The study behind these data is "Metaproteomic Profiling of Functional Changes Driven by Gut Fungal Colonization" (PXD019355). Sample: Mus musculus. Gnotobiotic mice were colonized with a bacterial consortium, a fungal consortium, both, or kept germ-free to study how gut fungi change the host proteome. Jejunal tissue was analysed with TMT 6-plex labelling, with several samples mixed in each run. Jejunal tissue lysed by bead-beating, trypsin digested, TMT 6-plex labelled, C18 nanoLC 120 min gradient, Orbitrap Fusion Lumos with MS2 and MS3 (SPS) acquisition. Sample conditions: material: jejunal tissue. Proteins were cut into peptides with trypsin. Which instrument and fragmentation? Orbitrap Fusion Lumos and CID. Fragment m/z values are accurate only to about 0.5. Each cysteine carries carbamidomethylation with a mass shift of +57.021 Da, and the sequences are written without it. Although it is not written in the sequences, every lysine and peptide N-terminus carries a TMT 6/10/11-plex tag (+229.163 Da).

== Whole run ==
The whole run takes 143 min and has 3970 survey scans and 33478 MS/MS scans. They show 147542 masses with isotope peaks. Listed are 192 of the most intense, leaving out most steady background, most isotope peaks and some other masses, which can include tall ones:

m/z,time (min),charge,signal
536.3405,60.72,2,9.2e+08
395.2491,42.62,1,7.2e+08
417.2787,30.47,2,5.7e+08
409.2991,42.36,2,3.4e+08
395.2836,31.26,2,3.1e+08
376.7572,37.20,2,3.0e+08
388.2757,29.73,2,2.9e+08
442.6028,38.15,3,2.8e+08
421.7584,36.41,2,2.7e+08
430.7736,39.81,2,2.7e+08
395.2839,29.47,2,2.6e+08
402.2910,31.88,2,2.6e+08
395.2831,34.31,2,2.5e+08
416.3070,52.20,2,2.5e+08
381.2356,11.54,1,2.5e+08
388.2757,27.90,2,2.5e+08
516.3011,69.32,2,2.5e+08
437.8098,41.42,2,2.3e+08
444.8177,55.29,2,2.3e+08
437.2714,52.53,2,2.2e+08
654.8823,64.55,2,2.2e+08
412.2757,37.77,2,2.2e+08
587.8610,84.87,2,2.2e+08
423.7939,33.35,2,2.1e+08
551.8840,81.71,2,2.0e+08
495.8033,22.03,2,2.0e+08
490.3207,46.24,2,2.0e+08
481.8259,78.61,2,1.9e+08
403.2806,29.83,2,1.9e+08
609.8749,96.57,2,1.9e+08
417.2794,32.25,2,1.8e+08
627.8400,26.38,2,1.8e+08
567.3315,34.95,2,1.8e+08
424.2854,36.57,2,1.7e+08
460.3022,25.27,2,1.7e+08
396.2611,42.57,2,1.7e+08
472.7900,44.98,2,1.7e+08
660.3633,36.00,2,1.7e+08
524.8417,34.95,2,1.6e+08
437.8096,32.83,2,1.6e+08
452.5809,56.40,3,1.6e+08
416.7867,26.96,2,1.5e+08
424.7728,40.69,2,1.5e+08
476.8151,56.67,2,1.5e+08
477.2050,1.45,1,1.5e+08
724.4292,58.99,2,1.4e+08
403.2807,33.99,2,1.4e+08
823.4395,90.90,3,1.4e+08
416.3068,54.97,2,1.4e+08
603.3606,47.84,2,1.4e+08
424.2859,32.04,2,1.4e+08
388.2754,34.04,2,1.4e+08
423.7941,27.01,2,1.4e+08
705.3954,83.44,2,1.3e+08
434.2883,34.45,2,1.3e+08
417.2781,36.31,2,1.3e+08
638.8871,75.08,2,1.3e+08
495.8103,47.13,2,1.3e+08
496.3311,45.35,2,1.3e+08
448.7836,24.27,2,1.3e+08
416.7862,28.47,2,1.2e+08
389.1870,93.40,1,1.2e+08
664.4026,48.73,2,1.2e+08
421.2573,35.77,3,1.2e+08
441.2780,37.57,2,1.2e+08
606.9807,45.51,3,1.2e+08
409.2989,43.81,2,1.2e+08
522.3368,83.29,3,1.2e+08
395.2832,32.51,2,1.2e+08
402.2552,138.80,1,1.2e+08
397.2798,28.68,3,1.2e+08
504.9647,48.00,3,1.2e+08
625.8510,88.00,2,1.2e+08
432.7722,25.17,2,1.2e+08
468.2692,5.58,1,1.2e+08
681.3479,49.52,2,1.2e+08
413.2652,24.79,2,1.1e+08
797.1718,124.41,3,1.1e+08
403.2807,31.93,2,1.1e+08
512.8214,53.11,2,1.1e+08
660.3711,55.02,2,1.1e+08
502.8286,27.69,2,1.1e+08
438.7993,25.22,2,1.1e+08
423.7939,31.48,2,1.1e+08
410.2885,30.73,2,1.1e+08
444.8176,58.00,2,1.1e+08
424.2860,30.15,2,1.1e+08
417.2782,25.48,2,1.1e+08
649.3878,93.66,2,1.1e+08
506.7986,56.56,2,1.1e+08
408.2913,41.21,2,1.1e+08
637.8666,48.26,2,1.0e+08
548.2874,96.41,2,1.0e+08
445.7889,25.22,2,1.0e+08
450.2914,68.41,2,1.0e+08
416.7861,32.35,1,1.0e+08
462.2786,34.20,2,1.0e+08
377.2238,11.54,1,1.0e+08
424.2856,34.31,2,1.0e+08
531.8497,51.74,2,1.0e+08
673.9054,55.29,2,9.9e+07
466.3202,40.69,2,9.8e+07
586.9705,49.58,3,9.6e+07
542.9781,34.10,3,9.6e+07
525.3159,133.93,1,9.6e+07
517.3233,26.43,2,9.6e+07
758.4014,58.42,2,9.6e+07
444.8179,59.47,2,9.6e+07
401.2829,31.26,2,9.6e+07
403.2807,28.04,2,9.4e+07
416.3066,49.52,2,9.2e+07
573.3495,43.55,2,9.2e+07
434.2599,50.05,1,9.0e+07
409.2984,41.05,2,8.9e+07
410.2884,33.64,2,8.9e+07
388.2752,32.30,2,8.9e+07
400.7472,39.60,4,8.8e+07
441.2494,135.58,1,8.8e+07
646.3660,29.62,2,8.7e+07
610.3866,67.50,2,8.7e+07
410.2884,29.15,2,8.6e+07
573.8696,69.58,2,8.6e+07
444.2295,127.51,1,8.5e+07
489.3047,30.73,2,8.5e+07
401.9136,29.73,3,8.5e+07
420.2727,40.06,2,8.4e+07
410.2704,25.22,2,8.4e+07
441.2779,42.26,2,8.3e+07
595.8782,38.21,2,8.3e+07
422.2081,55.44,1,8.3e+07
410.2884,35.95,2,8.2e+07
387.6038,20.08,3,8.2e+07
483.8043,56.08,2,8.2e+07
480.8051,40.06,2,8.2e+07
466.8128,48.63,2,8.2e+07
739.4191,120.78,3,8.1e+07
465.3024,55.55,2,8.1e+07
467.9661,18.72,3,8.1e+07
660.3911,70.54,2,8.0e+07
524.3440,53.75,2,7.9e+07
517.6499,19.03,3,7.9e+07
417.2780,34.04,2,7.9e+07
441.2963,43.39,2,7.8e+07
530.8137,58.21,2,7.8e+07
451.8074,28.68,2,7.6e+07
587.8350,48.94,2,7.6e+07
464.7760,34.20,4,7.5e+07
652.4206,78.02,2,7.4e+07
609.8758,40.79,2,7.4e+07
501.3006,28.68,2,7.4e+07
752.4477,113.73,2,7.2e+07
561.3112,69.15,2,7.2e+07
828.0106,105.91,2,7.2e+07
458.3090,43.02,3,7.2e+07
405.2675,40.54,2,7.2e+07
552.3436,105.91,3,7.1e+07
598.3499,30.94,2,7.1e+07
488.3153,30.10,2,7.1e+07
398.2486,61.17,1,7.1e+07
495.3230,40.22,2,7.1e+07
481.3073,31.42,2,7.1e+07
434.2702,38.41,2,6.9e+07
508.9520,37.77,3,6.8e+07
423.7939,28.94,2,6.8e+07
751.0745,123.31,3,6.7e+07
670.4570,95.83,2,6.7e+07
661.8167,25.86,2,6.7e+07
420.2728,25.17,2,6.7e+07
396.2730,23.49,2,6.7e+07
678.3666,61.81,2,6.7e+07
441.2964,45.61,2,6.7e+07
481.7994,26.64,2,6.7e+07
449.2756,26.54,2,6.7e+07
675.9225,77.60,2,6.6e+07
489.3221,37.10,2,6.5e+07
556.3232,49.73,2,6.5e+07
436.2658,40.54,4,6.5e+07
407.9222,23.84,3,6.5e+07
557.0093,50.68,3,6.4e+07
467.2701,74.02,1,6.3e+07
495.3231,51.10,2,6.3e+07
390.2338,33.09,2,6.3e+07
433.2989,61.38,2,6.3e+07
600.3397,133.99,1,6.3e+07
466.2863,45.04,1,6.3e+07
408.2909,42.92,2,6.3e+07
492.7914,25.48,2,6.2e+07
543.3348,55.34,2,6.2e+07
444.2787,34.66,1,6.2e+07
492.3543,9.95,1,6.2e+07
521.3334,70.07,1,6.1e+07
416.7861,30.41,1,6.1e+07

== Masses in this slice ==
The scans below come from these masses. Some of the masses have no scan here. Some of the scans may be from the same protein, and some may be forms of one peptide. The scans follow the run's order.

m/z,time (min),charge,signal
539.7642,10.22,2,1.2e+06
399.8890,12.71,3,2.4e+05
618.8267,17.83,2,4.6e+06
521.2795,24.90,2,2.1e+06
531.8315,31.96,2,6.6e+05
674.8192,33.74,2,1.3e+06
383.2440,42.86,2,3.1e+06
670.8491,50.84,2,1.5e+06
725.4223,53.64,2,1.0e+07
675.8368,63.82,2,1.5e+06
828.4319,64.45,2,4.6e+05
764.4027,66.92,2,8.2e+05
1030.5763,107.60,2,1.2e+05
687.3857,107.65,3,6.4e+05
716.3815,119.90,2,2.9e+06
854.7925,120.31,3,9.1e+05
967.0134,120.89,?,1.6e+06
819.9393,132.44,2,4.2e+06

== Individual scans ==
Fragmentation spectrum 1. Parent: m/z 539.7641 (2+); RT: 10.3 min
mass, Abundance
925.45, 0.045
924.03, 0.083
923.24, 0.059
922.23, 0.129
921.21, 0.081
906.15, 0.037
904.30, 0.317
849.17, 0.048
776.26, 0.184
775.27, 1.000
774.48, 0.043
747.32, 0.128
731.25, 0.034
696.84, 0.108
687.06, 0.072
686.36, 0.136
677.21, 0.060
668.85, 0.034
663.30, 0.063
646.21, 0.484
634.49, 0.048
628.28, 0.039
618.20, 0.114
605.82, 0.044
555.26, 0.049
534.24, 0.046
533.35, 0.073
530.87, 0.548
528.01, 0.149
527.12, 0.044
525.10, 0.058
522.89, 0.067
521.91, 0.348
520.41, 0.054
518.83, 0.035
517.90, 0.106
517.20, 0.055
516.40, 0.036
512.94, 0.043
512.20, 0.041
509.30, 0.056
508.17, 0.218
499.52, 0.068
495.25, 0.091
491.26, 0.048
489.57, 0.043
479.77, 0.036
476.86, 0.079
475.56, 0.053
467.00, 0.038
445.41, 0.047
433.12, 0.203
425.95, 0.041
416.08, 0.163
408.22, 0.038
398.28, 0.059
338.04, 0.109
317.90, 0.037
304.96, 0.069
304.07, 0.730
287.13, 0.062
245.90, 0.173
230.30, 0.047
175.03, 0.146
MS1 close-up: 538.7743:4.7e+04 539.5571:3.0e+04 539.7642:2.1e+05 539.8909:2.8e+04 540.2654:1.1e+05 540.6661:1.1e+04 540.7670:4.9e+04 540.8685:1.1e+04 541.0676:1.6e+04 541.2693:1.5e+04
Fragment annotation: 175.03 [y1]; 287.13 [b1]; 304.07 [y2]; 398.28 [b2-H2O]; 416.08 [b2 or y3-NH3]; 433.12 [y3]; 517.20 [b3]; 530.87 [prec-H2O++]; 618.20 [a4]; 628.28 [b4-H2O]; 646.21 [b4]; 663.30 [y5]; 747.32 [a5]; 775.27 [b5]; 776.26 [b5 13C]; 904.30 [b6]
Best candidate: GETEEER
Chance of being right: 0.98
Also possible: none in contention
Protein: Glutathione S-transferase Mu 3 (Gstm3, P19639) (or a close relative)

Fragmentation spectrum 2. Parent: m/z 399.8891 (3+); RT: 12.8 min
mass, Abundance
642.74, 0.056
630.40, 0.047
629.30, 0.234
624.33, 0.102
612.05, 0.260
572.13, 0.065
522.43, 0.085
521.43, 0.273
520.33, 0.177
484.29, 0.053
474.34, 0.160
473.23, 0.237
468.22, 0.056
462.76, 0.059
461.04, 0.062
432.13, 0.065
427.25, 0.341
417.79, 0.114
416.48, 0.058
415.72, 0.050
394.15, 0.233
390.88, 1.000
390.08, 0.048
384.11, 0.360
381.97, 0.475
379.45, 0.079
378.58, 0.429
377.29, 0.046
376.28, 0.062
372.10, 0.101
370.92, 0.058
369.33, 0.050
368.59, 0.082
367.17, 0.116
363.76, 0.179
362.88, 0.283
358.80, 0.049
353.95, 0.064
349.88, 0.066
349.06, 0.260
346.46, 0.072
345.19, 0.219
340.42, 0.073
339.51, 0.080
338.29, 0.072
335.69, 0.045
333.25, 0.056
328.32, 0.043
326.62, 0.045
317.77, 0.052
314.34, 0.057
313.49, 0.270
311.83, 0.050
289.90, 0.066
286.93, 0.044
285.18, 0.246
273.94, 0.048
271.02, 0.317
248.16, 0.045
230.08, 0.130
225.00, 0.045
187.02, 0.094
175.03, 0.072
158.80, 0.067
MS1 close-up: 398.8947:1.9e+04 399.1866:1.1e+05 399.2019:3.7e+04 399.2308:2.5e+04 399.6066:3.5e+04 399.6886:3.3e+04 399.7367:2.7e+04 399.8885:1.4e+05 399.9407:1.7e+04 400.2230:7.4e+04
Fragment annotation: 175.03 [y1]; 285.18 [b3++ or y8+++]; 313.49 [b4++]; 345.19 [b1]; 384.11 [y7++ or y3-H2O]; 394.15 [prec-H2O+++]; 427.25 [y8++]; 432.13 [b2]; 473.23 [y4]; 629.30 [y6]; 630.40 [y6 13C]
Best candidate: DSHGVAQVR
Chance of being right: 0.99
Also possible: none in contention
Protein: Small ribosomal subunit protein uS15 (Rps13, P62301)

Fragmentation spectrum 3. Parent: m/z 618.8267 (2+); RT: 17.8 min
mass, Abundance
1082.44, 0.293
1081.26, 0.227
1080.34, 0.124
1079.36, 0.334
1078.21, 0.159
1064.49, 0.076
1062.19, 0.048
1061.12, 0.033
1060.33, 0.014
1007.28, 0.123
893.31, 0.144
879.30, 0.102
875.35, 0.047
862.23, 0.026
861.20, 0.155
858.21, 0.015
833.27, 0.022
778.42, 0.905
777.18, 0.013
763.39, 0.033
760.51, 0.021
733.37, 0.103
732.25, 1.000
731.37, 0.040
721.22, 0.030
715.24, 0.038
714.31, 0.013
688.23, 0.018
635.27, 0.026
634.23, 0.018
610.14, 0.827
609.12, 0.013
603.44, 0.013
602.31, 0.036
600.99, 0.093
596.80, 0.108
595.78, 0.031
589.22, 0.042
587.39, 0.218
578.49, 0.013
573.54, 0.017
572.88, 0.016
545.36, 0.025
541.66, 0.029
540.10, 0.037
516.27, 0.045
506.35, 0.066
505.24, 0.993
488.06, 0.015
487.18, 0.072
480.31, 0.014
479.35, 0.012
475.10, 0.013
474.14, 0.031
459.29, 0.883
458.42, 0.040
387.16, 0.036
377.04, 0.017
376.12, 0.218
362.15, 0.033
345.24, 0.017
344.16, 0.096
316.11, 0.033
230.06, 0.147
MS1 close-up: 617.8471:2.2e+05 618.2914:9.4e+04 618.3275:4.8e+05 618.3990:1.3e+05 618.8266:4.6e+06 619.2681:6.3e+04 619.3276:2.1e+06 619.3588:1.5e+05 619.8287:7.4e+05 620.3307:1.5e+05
Fragment annotation: 316.11 [a1]; 344.16 [b1]; 376.12 [y1]; 377.04 [y1 13C]; 459.29 [b2]; 487.18 [y2-H2O]; 505.24 [y2]; 506.35 [y2 13C]; 516.27 [b3]; 589.22 [a4]; 602.31 [y3-H2O]; 603.44 [y3-H2O 13C]; 610.14 [prec-H2O++]; 715.24 [b5-NH3]; 721.22 [y4]; 732.25 [b5]; 733.37 [b5 13C]; 778.42 [y5]; 833.27 [a6]; 861.20 [b6]; 862.23 [b6 13C]; 875.35 [y6-H2O]; 893.31 [y6]
Best candidate: NDGTDEK
Chance of being right: 0.98
Also possible: none in contention
Protein: ATP synthase F(1) complex subunit alpha, mitochondrial (Atp5f1a, Q03265)

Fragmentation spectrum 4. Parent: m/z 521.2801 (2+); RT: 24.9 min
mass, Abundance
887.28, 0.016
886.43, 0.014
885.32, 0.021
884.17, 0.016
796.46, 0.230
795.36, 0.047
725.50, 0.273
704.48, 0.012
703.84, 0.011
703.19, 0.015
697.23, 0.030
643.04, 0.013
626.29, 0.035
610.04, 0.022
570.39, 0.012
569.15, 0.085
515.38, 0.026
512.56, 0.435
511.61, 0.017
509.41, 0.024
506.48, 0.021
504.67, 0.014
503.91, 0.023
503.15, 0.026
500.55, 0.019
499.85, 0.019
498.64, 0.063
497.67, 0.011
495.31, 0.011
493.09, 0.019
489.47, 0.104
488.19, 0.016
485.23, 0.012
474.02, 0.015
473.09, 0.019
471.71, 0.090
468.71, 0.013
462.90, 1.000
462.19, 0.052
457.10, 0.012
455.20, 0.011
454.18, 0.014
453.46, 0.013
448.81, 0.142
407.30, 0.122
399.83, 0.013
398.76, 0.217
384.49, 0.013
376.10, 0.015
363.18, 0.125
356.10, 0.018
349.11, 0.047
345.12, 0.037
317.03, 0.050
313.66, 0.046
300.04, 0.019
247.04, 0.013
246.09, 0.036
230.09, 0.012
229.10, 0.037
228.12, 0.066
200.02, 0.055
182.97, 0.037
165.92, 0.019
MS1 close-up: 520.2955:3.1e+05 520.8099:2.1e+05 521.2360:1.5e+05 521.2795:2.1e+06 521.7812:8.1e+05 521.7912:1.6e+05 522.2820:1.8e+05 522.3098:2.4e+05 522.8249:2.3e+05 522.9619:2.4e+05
Fragment annotation: 228.12 [y2-H2O]; 246.09 [y2]; 345.12 [b1]; 349.11 [y7++]; 363.18 [b5++]; 398.76 [b6++]; 462.90 [b7++]; 512.56 [prec-H2O++]; 569.15 [b3]; 626.29 [b4]; 725.50 [b5]; 796.46 [b6]
Best candidate: DSHGVAQV
Chance of being right: 0.99
Also possible: none in contention
Protein: Small ribosomal subunit protein uS15 (Rps13, P62301)

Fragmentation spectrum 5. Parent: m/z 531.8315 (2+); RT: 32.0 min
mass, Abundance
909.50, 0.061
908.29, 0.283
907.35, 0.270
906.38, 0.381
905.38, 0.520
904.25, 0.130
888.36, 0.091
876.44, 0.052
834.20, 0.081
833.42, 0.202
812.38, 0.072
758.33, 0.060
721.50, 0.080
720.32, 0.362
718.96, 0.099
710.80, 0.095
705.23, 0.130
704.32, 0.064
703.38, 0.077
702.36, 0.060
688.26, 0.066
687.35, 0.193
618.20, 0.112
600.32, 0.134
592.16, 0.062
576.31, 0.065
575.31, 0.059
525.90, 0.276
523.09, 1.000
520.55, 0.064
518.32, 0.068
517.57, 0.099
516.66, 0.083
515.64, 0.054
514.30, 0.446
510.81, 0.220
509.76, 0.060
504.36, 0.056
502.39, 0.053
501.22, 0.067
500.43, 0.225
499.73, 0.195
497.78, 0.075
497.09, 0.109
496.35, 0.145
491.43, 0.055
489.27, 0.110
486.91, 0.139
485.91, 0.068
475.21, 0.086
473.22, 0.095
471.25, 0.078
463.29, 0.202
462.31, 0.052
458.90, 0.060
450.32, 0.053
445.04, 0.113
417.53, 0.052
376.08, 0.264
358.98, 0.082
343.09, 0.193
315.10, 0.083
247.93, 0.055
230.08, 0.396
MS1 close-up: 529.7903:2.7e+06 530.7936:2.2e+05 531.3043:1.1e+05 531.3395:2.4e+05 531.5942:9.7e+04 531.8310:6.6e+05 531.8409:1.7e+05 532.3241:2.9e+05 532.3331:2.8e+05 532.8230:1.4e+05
Fragment annotation: none made
Best candidate: no peptide assigned

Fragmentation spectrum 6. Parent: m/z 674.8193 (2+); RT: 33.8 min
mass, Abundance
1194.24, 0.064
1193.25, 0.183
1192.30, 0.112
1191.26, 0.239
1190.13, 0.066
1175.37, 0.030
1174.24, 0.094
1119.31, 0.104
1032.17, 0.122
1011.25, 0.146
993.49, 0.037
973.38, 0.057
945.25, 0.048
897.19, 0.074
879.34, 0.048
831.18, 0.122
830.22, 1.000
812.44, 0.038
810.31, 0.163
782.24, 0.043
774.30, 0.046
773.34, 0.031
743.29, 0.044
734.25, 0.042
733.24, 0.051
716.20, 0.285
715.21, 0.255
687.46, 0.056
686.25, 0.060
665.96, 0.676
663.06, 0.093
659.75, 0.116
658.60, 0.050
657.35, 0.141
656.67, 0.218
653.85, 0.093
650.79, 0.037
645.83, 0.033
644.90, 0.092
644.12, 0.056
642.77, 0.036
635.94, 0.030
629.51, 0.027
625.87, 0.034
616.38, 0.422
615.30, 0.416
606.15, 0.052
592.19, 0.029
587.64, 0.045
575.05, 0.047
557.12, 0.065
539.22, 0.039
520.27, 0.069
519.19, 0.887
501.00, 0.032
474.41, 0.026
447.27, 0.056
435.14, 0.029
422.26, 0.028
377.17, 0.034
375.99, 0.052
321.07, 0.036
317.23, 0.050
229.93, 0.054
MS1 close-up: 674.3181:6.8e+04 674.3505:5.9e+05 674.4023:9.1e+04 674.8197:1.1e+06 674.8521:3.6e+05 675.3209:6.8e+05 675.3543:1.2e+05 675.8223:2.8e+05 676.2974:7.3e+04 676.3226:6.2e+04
Fragment annotation: 375.99 [a2]; 501.00 [b3-H2O]; 519.19 [b3]; 520.27 [b3 13C]; 539.22 [y4]; 606.15 [b4]; 663.06 [b5]; 665.96 [prec-H2O++]; 686.25 [y5]; 743.29 [y6]; 782.24 [a6]; 810.31 [b6]; 830.22 [y7]; 831.18 [y7 13C]; 879.34 [b7-H2O]; 897.19 [b7]; 945.25 [y8]; 1011.25 [b8]; 1032.17 [y9]; 1174.24 [b9]; 1175.37 [b9 13C]
Best candidate: SSDSGFSNYR
Chance of being right: 0.99
Also possible: none in contention
Protein: Diacylglycerol O-acyltransferase 1 (Dgat1, Q9Z2A7)

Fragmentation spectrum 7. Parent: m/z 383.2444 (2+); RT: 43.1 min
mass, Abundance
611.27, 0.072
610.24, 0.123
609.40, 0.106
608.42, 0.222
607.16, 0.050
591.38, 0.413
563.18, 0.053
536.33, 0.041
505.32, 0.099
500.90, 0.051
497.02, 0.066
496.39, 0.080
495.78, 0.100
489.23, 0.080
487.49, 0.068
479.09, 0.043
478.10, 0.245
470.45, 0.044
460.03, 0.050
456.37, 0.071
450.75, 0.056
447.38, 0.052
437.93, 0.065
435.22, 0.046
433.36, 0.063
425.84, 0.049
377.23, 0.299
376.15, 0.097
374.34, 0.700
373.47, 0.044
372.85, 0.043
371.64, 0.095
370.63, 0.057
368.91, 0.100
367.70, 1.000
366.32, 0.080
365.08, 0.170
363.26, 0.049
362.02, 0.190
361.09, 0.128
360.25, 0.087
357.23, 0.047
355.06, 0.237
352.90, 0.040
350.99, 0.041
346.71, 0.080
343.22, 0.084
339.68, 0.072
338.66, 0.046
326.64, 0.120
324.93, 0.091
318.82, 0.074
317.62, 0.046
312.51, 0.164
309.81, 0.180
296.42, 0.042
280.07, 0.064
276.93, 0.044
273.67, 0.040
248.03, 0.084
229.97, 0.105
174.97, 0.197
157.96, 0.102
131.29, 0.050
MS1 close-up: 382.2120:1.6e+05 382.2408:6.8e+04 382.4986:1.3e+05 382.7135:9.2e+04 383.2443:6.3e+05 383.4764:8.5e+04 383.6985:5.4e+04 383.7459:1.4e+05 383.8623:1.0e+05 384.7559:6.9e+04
Fragment annotation: none made
Best candidate: none found

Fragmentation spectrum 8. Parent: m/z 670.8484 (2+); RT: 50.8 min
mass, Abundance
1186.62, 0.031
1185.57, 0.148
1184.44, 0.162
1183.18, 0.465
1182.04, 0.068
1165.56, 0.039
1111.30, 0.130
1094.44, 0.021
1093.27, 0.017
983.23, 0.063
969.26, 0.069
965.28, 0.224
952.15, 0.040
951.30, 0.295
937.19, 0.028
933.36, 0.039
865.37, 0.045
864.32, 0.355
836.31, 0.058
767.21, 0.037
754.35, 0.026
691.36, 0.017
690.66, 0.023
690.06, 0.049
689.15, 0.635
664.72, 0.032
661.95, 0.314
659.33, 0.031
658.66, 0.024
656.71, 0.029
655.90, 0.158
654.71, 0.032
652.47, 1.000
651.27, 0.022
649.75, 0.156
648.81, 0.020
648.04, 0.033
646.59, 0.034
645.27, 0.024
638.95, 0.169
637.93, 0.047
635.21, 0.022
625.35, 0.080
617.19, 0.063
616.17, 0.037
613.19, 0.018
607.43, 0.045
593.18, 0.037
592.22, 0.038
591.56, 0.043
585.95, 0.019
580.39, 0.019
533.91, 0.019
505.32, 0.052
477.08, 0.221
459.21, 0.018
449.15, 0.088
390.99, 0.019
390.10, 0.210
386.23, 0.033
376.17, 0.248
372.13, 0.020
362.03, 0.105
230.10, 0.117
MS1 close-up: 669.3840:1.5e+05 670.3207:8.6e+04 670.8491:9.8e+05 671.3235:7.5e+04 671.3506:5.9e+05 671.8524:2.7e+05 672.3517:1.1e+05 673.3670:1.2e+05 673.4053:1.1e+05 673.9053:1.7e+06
Fragment annotation: 362.03 [a1]; 376.17 [y1]; 390.10 [b1]; 390.99 [b1 13C]; 449.15 [a2]; 477.08 [b2]; 505.32 [y2]; 635.21 [y3-NH3]; 652.47 [y3]; 661.95 [prec-H2O++]; 689.15 [b4]; 690.06 [b4 13C]; 767.21 [y4]; 836.31 [b5]; 864.32 [y5]; 865.37 [y5 13C]; 933.36 [y6-H2O]; 951.30 [y6]; 952.15 [y6 13C]; 965.28 [b6]
Best candidate: CSPDFEK
Chance of being right: 0.99
Also possible: none in contention
Protein: Glutathione S-transferase Mu 3 (Gstm3, P19639)

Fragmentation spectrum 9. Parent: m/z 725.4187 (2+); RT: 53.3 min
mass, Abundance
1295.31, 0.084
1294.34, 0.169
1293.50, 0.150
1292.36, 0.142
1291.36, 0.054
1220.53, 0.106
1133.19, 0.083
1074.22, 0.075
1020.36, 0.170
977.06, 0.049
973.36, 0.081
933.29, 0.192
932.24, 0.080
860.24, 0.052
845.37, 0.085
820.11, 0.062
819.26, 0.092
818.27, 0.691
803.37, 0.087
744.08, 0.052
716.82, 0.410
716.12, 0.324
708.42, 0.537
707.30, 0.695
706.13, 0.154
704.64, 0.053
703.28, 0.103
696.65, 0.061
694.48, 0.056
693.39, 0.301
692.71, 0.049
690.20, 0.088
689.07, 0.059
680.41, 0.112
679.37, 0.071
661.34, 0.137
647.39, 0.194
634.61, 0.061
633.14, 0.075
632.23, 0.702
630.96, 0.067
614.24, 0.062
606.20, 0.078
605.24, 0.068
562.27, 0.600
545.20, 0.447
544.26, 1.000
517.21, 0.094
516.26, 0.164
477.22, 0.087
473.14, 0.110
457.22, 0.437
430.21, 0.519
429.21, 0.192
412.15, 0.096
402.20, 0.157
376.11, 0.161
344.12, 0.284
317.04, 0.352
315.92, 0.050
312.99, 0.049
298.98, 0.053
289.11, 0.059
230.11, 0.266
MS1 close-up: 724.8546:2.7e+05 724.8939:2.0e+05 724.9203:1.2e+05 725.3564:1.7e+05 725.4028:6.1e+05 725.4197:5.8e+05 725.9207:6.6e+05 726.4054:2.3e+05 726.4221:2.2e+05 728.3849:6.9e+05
Fragment annotation: 289.11 [a1]; 317.04 [b1]; 376.11 [y1]; 402.20 [a2]; 412.15 [b2-H2O]; 430.21 [b2]; 477.22 [y2]; 614.24 [b4-H2O]; 632.23 [b4]; 633.14 [b4 13C]; 647.39 [y4]; 689.07 [b5]; 716.12 [prec-H2O++]; 803.37 [b6]; 818.27 [y6]; 819.26 [y6 13C]; 860.24 [b7]; 933.29 [y7]; 973.36 [b8]; 1020.36 [y8]; 1074.22 [b9]
Best candidate: SISDGNGLTK
Chance of being right: 0.99
Also possible: none in contention
Protein: Prostaglandin reductase 1 (Ptgr1, Q91YR9)

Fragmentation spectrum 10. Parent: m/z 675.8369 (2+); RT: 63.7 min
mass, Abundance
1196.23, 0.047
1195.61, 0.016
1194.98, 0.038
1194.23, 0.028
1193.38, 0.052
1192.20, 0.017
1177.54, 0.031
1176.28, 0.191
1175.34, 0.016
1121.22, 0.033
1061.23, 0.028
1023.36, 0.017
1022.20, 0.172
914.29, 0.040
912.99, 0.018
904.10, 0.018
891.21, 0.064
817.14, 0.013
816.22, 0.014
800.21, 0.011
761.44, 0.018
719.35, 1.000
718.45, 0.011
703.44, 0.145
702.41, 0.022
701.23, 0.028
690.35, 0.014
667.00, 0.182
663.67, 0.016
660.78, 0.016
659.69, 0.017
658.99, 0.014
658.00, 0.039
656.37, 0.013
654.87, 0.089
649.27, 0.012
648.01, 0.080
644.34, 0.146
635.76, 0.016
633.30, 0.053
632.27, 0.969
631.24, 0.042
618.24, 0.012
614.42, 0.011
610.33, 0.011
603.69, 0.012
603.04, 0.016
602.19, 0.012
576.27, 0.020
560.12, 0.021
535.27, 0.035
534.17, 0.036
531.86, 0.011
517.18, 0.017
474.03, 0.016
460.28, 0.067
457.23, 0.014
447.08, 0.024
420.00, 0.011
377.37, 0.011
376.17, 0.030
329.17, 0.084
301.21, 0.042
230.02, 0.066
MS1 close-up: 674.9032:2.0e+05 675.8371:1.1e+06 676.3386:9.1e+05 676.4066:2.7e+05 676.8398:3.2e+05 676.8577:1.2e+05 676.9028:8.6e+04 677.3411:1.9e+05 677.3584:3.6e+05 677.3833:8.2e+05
Fragment annotation: 301.21 [a1]; 329.17 [b1]; 460.28 [b2]; 534.17 [y4-NH3]; 631.24 [y5-NH3]; 632.27 [b4]; 633.30 [b4 13C]; 648.01 [y5]; 667.00 [prec-H2O++]; 701.23 [y6-H2O]; 703.44 [b5]; 719.35 [y6]; 891.21 [y8]; 914.29 [b7]; 1022.20 [y9]; 1023.36 [y9 13C]; 1061.23 [b8]; 1176.28 [b9]
Best candidate: VMGDAPNFDR
Chance of being right: 0.99
Also possible: none in contention
Protein: Glutathione S-transferase Mu 3 (Gstm3, P19639)

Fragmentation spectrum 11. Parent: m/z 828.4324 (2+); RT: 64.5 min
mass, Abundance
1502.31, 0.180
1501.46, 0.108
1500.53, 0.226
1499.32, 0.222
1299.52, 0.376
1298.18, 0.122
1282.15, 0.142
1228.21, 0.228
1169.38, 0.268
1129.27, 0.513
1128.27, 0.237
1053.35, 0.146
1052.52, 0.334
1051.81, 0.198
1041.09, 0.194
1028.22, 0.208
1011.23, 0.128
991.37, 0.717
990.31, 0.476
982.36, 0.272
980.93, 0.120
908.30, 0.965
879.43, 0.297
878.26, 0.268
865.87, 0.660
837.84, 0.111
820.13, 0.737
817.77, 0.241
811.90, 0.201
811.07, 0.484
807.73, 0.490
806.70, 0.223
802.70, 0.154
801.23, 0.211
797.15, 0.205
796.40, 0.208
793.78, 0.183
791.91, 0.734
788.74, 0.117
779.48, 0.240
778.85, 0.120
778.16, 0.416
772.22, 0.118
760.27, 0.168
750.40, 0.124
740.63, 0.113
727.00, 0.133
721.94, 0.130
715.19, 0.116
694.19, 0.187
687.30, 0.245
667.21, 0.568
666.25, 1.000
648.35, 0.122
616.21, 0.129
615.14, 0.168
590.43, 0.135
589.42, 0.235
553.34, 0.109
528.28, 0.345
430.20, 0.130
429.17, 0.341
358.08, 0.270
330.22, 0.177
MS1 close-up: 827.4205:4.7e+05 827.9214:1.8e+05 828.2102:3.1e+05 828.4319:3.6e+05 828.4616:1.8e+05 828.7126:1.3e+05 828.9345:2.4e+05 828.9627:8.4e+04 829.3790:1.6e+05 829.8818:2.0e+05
Fragment annotation: 330.22 [a1]; 358.08 [b1]; 429.17 [b2]; 430.20 [b2 13C]; 528.28 [b3]; 615.14 [b4]; 666.25 [y5]; 667.21 [y5 13C]; 760.27 [b5-H2O]; 778.16 [b5]; 820.13 [prec-NH3++]; 878.26 [y7]; 990.31 [b7]; 1128.27 [y9]
Best candidate: QAVSYPDNLTYR
Chance of being right: 0.98
Also possible: none in contention
Protein: Diacylglycerol O-acyltransferase 1 (Dgat1, Q9Z2A7)

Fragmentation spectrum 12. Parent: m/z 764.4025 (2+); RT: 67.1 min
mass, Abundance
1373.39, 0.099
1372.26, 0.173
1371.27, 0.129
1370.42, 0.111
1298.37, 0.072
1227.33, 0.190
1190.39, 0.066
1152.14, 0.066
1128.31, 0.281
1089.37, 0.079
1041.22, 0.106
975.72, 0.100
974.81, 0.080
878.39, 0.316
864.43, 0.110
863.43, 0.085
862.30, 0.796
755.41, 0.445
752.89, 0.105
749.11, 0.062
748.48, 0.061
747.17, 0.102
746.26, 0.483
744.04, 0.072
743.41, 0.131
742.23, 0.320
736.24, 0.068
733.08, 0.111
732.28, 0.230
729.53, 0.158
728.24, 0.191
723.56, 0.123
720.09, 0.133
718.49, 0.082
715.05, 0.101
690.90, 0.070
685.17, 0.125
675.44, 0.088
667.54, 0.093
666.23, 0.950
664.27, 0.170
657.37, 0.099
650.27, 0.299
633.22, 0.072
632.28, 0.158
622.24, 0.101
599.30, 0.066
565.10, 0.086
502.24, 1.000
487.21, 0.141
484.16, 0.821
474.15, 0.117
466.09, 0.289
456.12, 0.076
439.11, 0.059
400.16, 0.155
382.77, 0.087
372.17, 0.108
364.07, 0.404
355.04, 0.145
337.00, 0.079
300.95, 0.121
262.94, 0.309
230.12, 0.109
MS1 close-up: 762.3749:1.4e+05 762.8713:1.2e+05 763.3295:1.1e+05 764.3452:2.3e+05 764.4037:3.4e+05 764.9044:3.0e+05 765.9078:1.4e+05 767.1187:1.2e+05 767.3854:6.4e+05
Compared with scan 11, this peptide measures about 128.06 Da lighter. Recurring here: scan 11's y5, y7 and y9. Moved by the same mass: that scan's b2 to 300.95 (b1 here), b3 to 400.16 (b2 here), b4 to 487.21 (b3 here), b5 to 650.27 (b4 here), b7 to 862.30 (b6 here).
Fragment annotation: 300.95 [b1]; 372.17 [a2]; 400.16 [b2]; 439.11 [y3]; 487.21 [b3]; 622.24 [a4]; 632.28 [b4-H2O]; 650.27 [b4]; 666.23 [y5]; 755.41 [prec-H2O++]; 862.30 [b6]; 863.43 [b6 13C]; 878.39 [y7]; 1089.37 [b8]; 1128.31 [y9]; 1190.39 [b9]
Best candidate: AVSYPDNLTYR
Chance of being right: 0.99
Also possible: none in contention
Protein: Diacylglycerol O-acyltransferase 1 (Dgat1, Q9Z2A7)

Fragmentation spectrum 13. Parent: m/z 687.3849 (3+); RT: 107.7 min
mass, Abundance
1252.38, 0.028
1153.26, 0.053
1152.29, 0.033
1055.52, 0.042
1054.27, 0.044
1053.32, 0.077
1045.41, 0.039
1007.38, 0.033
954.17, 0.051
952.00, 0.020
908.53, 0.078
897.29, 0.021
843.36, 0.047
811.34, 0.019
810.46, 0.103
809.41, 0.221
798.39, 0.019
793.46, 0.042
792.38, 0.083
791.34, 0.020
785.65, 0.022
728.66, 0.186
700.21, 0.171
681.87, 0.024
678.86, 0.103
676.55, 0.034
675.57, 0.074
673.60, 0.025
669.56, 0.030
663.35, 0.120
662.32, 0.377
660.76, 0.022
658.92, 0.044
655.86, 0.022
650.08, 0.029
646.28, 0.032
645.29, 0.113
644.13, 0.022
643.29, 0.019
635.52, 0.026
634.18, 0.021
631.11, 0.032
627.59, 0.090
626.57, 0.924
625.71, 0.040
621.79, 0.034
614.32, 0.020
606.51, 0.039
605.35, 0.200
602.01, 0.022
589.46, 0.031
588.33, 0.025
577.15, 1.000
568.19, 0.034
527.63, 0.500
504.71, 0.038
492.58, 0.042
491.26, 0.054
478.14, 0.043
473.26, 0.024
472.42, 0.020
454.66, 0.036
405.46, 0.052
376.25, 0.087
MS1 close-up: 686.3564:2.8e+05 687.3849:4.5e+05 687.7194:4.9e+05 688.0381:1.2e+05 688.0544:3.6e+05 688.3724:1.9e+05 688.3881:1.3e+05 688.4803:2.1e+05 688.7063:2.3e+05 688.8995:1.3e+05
Fragment annotation: 376.25 [y1]; 473.26 [y2-H2O]; 491.26 [y2]; 527.63 [b8++]; 577.15 [b9++]; 588.33 [y3-NH3]; 605.35 [y3]; 606.51 [y3 13C]; 626.57 [b10++]; 645.29 [y4-NH3]; 646.28 [y4-NH3 13C]; 662.32 [y4]; 663.35 [y4 13C]; 700.21 [b11++]; 728.66 [b12++]; 792.38 [y5-NH3]; 793.46 [y5-NH3 13C]; 798.39 [b5]; 809.41 [y5]; 810.46 [y5 13C]; 908.53 [y6]
Best candidate: LEPDNVGVVVFGNDK
Chance of being right: 0.99
Also possible: none in contention
Protein: ATP synthase F(1) complex subunit alpha, mitochondrial (Atp5f1a, Q03265)

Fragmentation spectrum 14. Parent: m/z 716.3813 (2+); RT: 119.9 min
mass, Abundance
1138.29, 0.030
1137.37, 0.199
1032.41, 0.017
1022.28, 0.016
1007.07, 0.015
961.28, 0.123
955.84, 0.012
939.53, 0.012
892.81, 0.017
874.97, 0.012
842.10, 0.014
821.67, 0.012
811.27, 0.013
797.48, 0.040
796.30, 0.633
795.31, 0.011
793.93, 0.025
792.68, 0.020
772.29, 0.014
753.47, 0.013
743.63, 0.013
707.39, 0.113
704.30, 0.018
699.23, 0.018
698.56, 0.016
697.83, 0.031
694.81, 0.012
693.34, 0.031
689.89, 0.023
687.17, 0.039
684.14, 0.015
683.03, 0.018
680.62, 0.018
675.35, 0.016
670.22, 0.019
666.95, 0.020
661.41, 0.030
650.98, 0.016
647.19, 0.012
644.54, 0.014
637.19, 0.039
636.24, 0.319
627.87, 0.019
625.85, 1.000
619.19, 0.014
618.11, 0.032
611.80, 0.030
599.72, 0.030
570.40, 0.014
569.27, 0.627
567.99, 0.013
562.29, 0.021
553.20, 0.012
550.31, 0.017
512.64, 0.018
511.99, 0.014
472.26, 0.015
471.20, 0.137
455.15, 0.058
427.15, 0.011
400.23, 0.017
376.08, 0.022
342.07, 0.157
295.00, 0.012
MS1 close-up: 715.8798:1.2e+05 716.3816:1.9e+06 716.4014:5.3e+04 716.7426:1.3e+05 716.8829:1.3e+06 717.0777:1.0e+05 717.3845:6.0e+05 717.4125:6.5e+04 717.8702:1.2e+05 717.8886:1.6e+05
Fragment annotation: 471.20 [b3]; 472.26 [b3 13C]; 618.11 [y5-H2O]; 619.19 [y5-H2O 13C]; 636.24 [y5]; 637.19 [y5 13C]; 707.39 [prec-H2O++]; 796.30 [b6]; 797.48 [b6 13C]; 961.28 [y8]; 1137.37 [b9]; 1138.29 [b9 13C]
Best candidate: GLAPDLPEDLY
Chance of being right: 0.99
Also possible: none in contention
Protein: Small ribosomal subunit protein uS15 (Rps13, P62301)

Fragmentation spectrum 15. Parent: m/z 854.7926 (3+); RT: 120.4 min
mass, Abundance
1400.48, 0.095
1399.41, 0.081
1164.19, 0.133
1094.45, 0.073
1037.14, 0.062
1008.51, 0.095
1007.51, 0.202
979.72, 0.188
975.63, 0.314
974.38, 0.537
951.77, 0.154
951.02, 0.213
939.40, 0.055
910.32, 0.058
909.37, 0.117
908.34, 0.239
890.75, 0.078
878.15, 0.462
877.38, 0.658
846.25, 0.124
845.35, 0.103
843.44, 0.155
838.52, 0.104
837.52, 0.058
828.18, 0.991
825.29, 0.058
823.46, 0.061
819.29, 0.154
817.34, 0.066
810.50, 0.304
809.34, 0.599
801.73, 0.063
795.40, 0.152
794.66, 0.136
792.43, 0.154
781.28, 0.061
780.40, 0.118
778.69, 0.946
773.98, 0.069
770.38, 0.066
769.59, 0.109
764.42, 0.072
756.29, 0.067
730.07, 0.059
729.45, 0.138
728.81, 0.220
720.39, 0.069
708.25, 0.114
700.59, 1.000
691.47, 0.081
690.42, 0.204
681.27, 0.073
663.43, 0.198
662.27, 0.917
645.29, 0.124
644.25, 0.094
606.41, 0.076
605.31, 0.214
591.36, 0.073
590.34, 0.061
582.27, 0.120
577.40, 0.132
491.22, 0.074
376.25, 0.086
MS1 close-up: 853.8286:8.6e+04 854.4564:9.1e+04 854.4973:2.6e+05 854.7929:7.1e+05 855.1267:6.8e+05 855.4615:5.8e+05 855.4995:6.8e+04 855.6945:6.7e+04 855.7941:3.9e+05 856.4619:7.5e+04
Relative to scan 13, the neutral mass is about 502.22 Da heavier. Shared peaks include that scan's y1, y2, y3, y4, y5 and y6. Moved by the same mass, divided by the ion's charge: that scan's b8++ to 778.69 (b13++ here), b9++ to 828.18 (b14++ here), b10++ to 877.38 (b15++ here), b11++ to 951.02 (b16++ here), b12++ to 979.72 (b17++ here).
Fragment annotation: 376.25 [y1]; 491.22 [y2]; 582.27 [y9++]; 590.34 [a4]; 605.31 [y3]; 606.41 [y3 13C]; 644.25 [y4-H2O]; 645.29 [y4-NH3]; 662.27 [y4]; 663.43 [y4 13C]; 700.59 [b11++]; 728.81 [b12++]; 769.59 [b13-H2O++]; 778.69 [b13++]; 795.40 [y13++]; 809.34 [y5]; 810.50 [y5 13C]; 828.18 [b14++]; 845.35 [b6]; 877.38 [b15++]; 908.34 [y6]; 909.37 [y6 13C]; 951.02 [b16++]; 974.38 [b7]; 979.72 [b17++]; 1007.51 [y7]; 1008.51 [y7 13C]; 1094.45 [b19++]
Best candidate: GMSLNLEPDNVGVVVFGNDK
Chance of being right: 0.99
Also possible: none in contention
Protein: ATP synthase F(1) complex subunit alpha, mitochondrial (Atp5f1a, Q03265)

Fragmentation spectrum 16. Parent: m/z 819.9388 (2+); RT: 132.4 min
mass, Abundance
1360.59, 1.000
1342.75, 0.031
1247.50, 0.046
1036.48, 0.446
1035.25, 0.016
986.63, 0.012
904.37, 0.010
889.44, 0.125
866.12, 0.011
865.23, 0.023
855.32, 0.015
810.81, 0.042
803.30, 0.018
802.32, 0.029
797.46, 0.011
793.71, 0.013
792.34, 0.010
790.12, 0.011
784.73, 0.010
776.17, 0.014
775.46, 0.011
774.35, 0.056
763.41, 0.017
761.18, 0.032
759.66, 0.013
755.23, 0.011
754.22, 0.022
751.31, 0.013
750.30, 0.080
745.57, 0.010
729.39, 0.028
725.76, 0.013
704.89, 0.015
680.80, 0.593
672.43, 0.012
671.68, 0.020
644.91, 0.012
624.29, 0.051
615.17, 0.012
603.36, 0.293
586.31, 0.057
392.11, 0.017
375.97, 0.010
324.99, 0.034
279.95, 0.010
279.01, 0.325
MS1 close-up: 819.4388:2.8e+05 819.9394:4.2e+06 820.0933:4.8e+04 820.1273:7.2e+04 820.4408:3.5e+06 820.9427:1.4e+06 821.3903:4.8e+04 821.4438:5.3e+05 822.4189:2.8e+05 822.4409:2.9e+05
Fragment annotation: 279.01 [y2]; 392.11 [y3]; 586.31 [b3-H2O]; 603.36 [y5]; 750.30 [y6]; 751.31 [y6 13C]; 774.35 [b5]; 775.46 [b5 13C]; 810.81 [prec-H2O++]; 865.23 [y7]; 866.12 [y7 13C]; 889.44 [b6]; 1036.48 [b7]; 1247.50 [b9]; 1342.75 [b10-H2O]; 1360.59 [b10]
Best candidate: FNLGLDFPNLPY
Chance of being right: 0.99
Also possible: none in contention
Protein: Glutathione S-transferase Mu 3 (Gstm3, P19639)

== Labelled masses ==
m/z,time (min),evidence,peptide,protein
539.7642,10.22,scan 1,GETEEER,Gstm3 (or a close relative)
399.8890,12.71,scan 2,DSHGVAQVR,Rps13
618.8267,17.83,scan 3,NDGTDEK,Atp5f1a
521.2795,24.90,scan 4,DSHGVAQV,Rps13
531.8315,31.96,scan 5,not assigned,-
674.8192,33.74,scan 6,SSDSGFSNYR,Dgat1
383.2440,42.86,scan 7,not assigned,-
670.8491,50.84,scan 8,CSPDFEK,Gstm3
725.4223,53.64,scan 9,SISDGNGLTK,Ptgr1
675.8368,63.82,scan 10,VMGDAPNFDR,Gstm3
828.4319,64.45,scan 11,QAVSYPDNLTYR,Dgat1
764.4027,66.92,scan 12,AVSYPDNLTYR,Dgat1
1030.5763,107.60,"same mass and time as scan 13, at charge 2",LEPDNVGVVVFGNDK,Atp5f1a
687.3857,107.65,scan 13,LEPDNVGVVVFGNDK,Atp5f1a
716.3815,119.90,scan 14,GLAPDLPEDLY,Rps13
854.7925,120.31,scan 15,GMSLNLEPDNVGVVVFGNDK,Atp5f1a
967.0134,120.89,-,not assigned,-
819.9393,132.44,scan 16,FNLGLDFPNLPY,Gstm3

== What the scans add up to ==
- Scans 1, 8, 10 and 16: 4 peptides of Glutathione S-transferase Mu 3 (Gstm3, P19639). These scans cover residues 34-43, 51-62, 88-94 and 116-122 of its 218 residues. 1 of the peptides could also come from a close relative.
- Scans 2, 4 and 14: 3 peptides of Small ribosomal subunit protein uS15 (Rps13, P62301). These scans cover residues 56-64 and 79-89 of its 151 residues.
- Scans 3, 13 and 15: 3 peptides of ATP synthase F(1) complex subunit alpha, mitochondrial (Atp5f1a, Q03265). These scans cover residues 104-123 and 233-239 of its 553 residues.
- Scans 6, 11 and 12: 3 peptides of Diacylglycerol O-acyltransferase 1 (Dgat1, Q9Z2A7). These scans cover residues 86-95 and 250-261 of its 498 residues.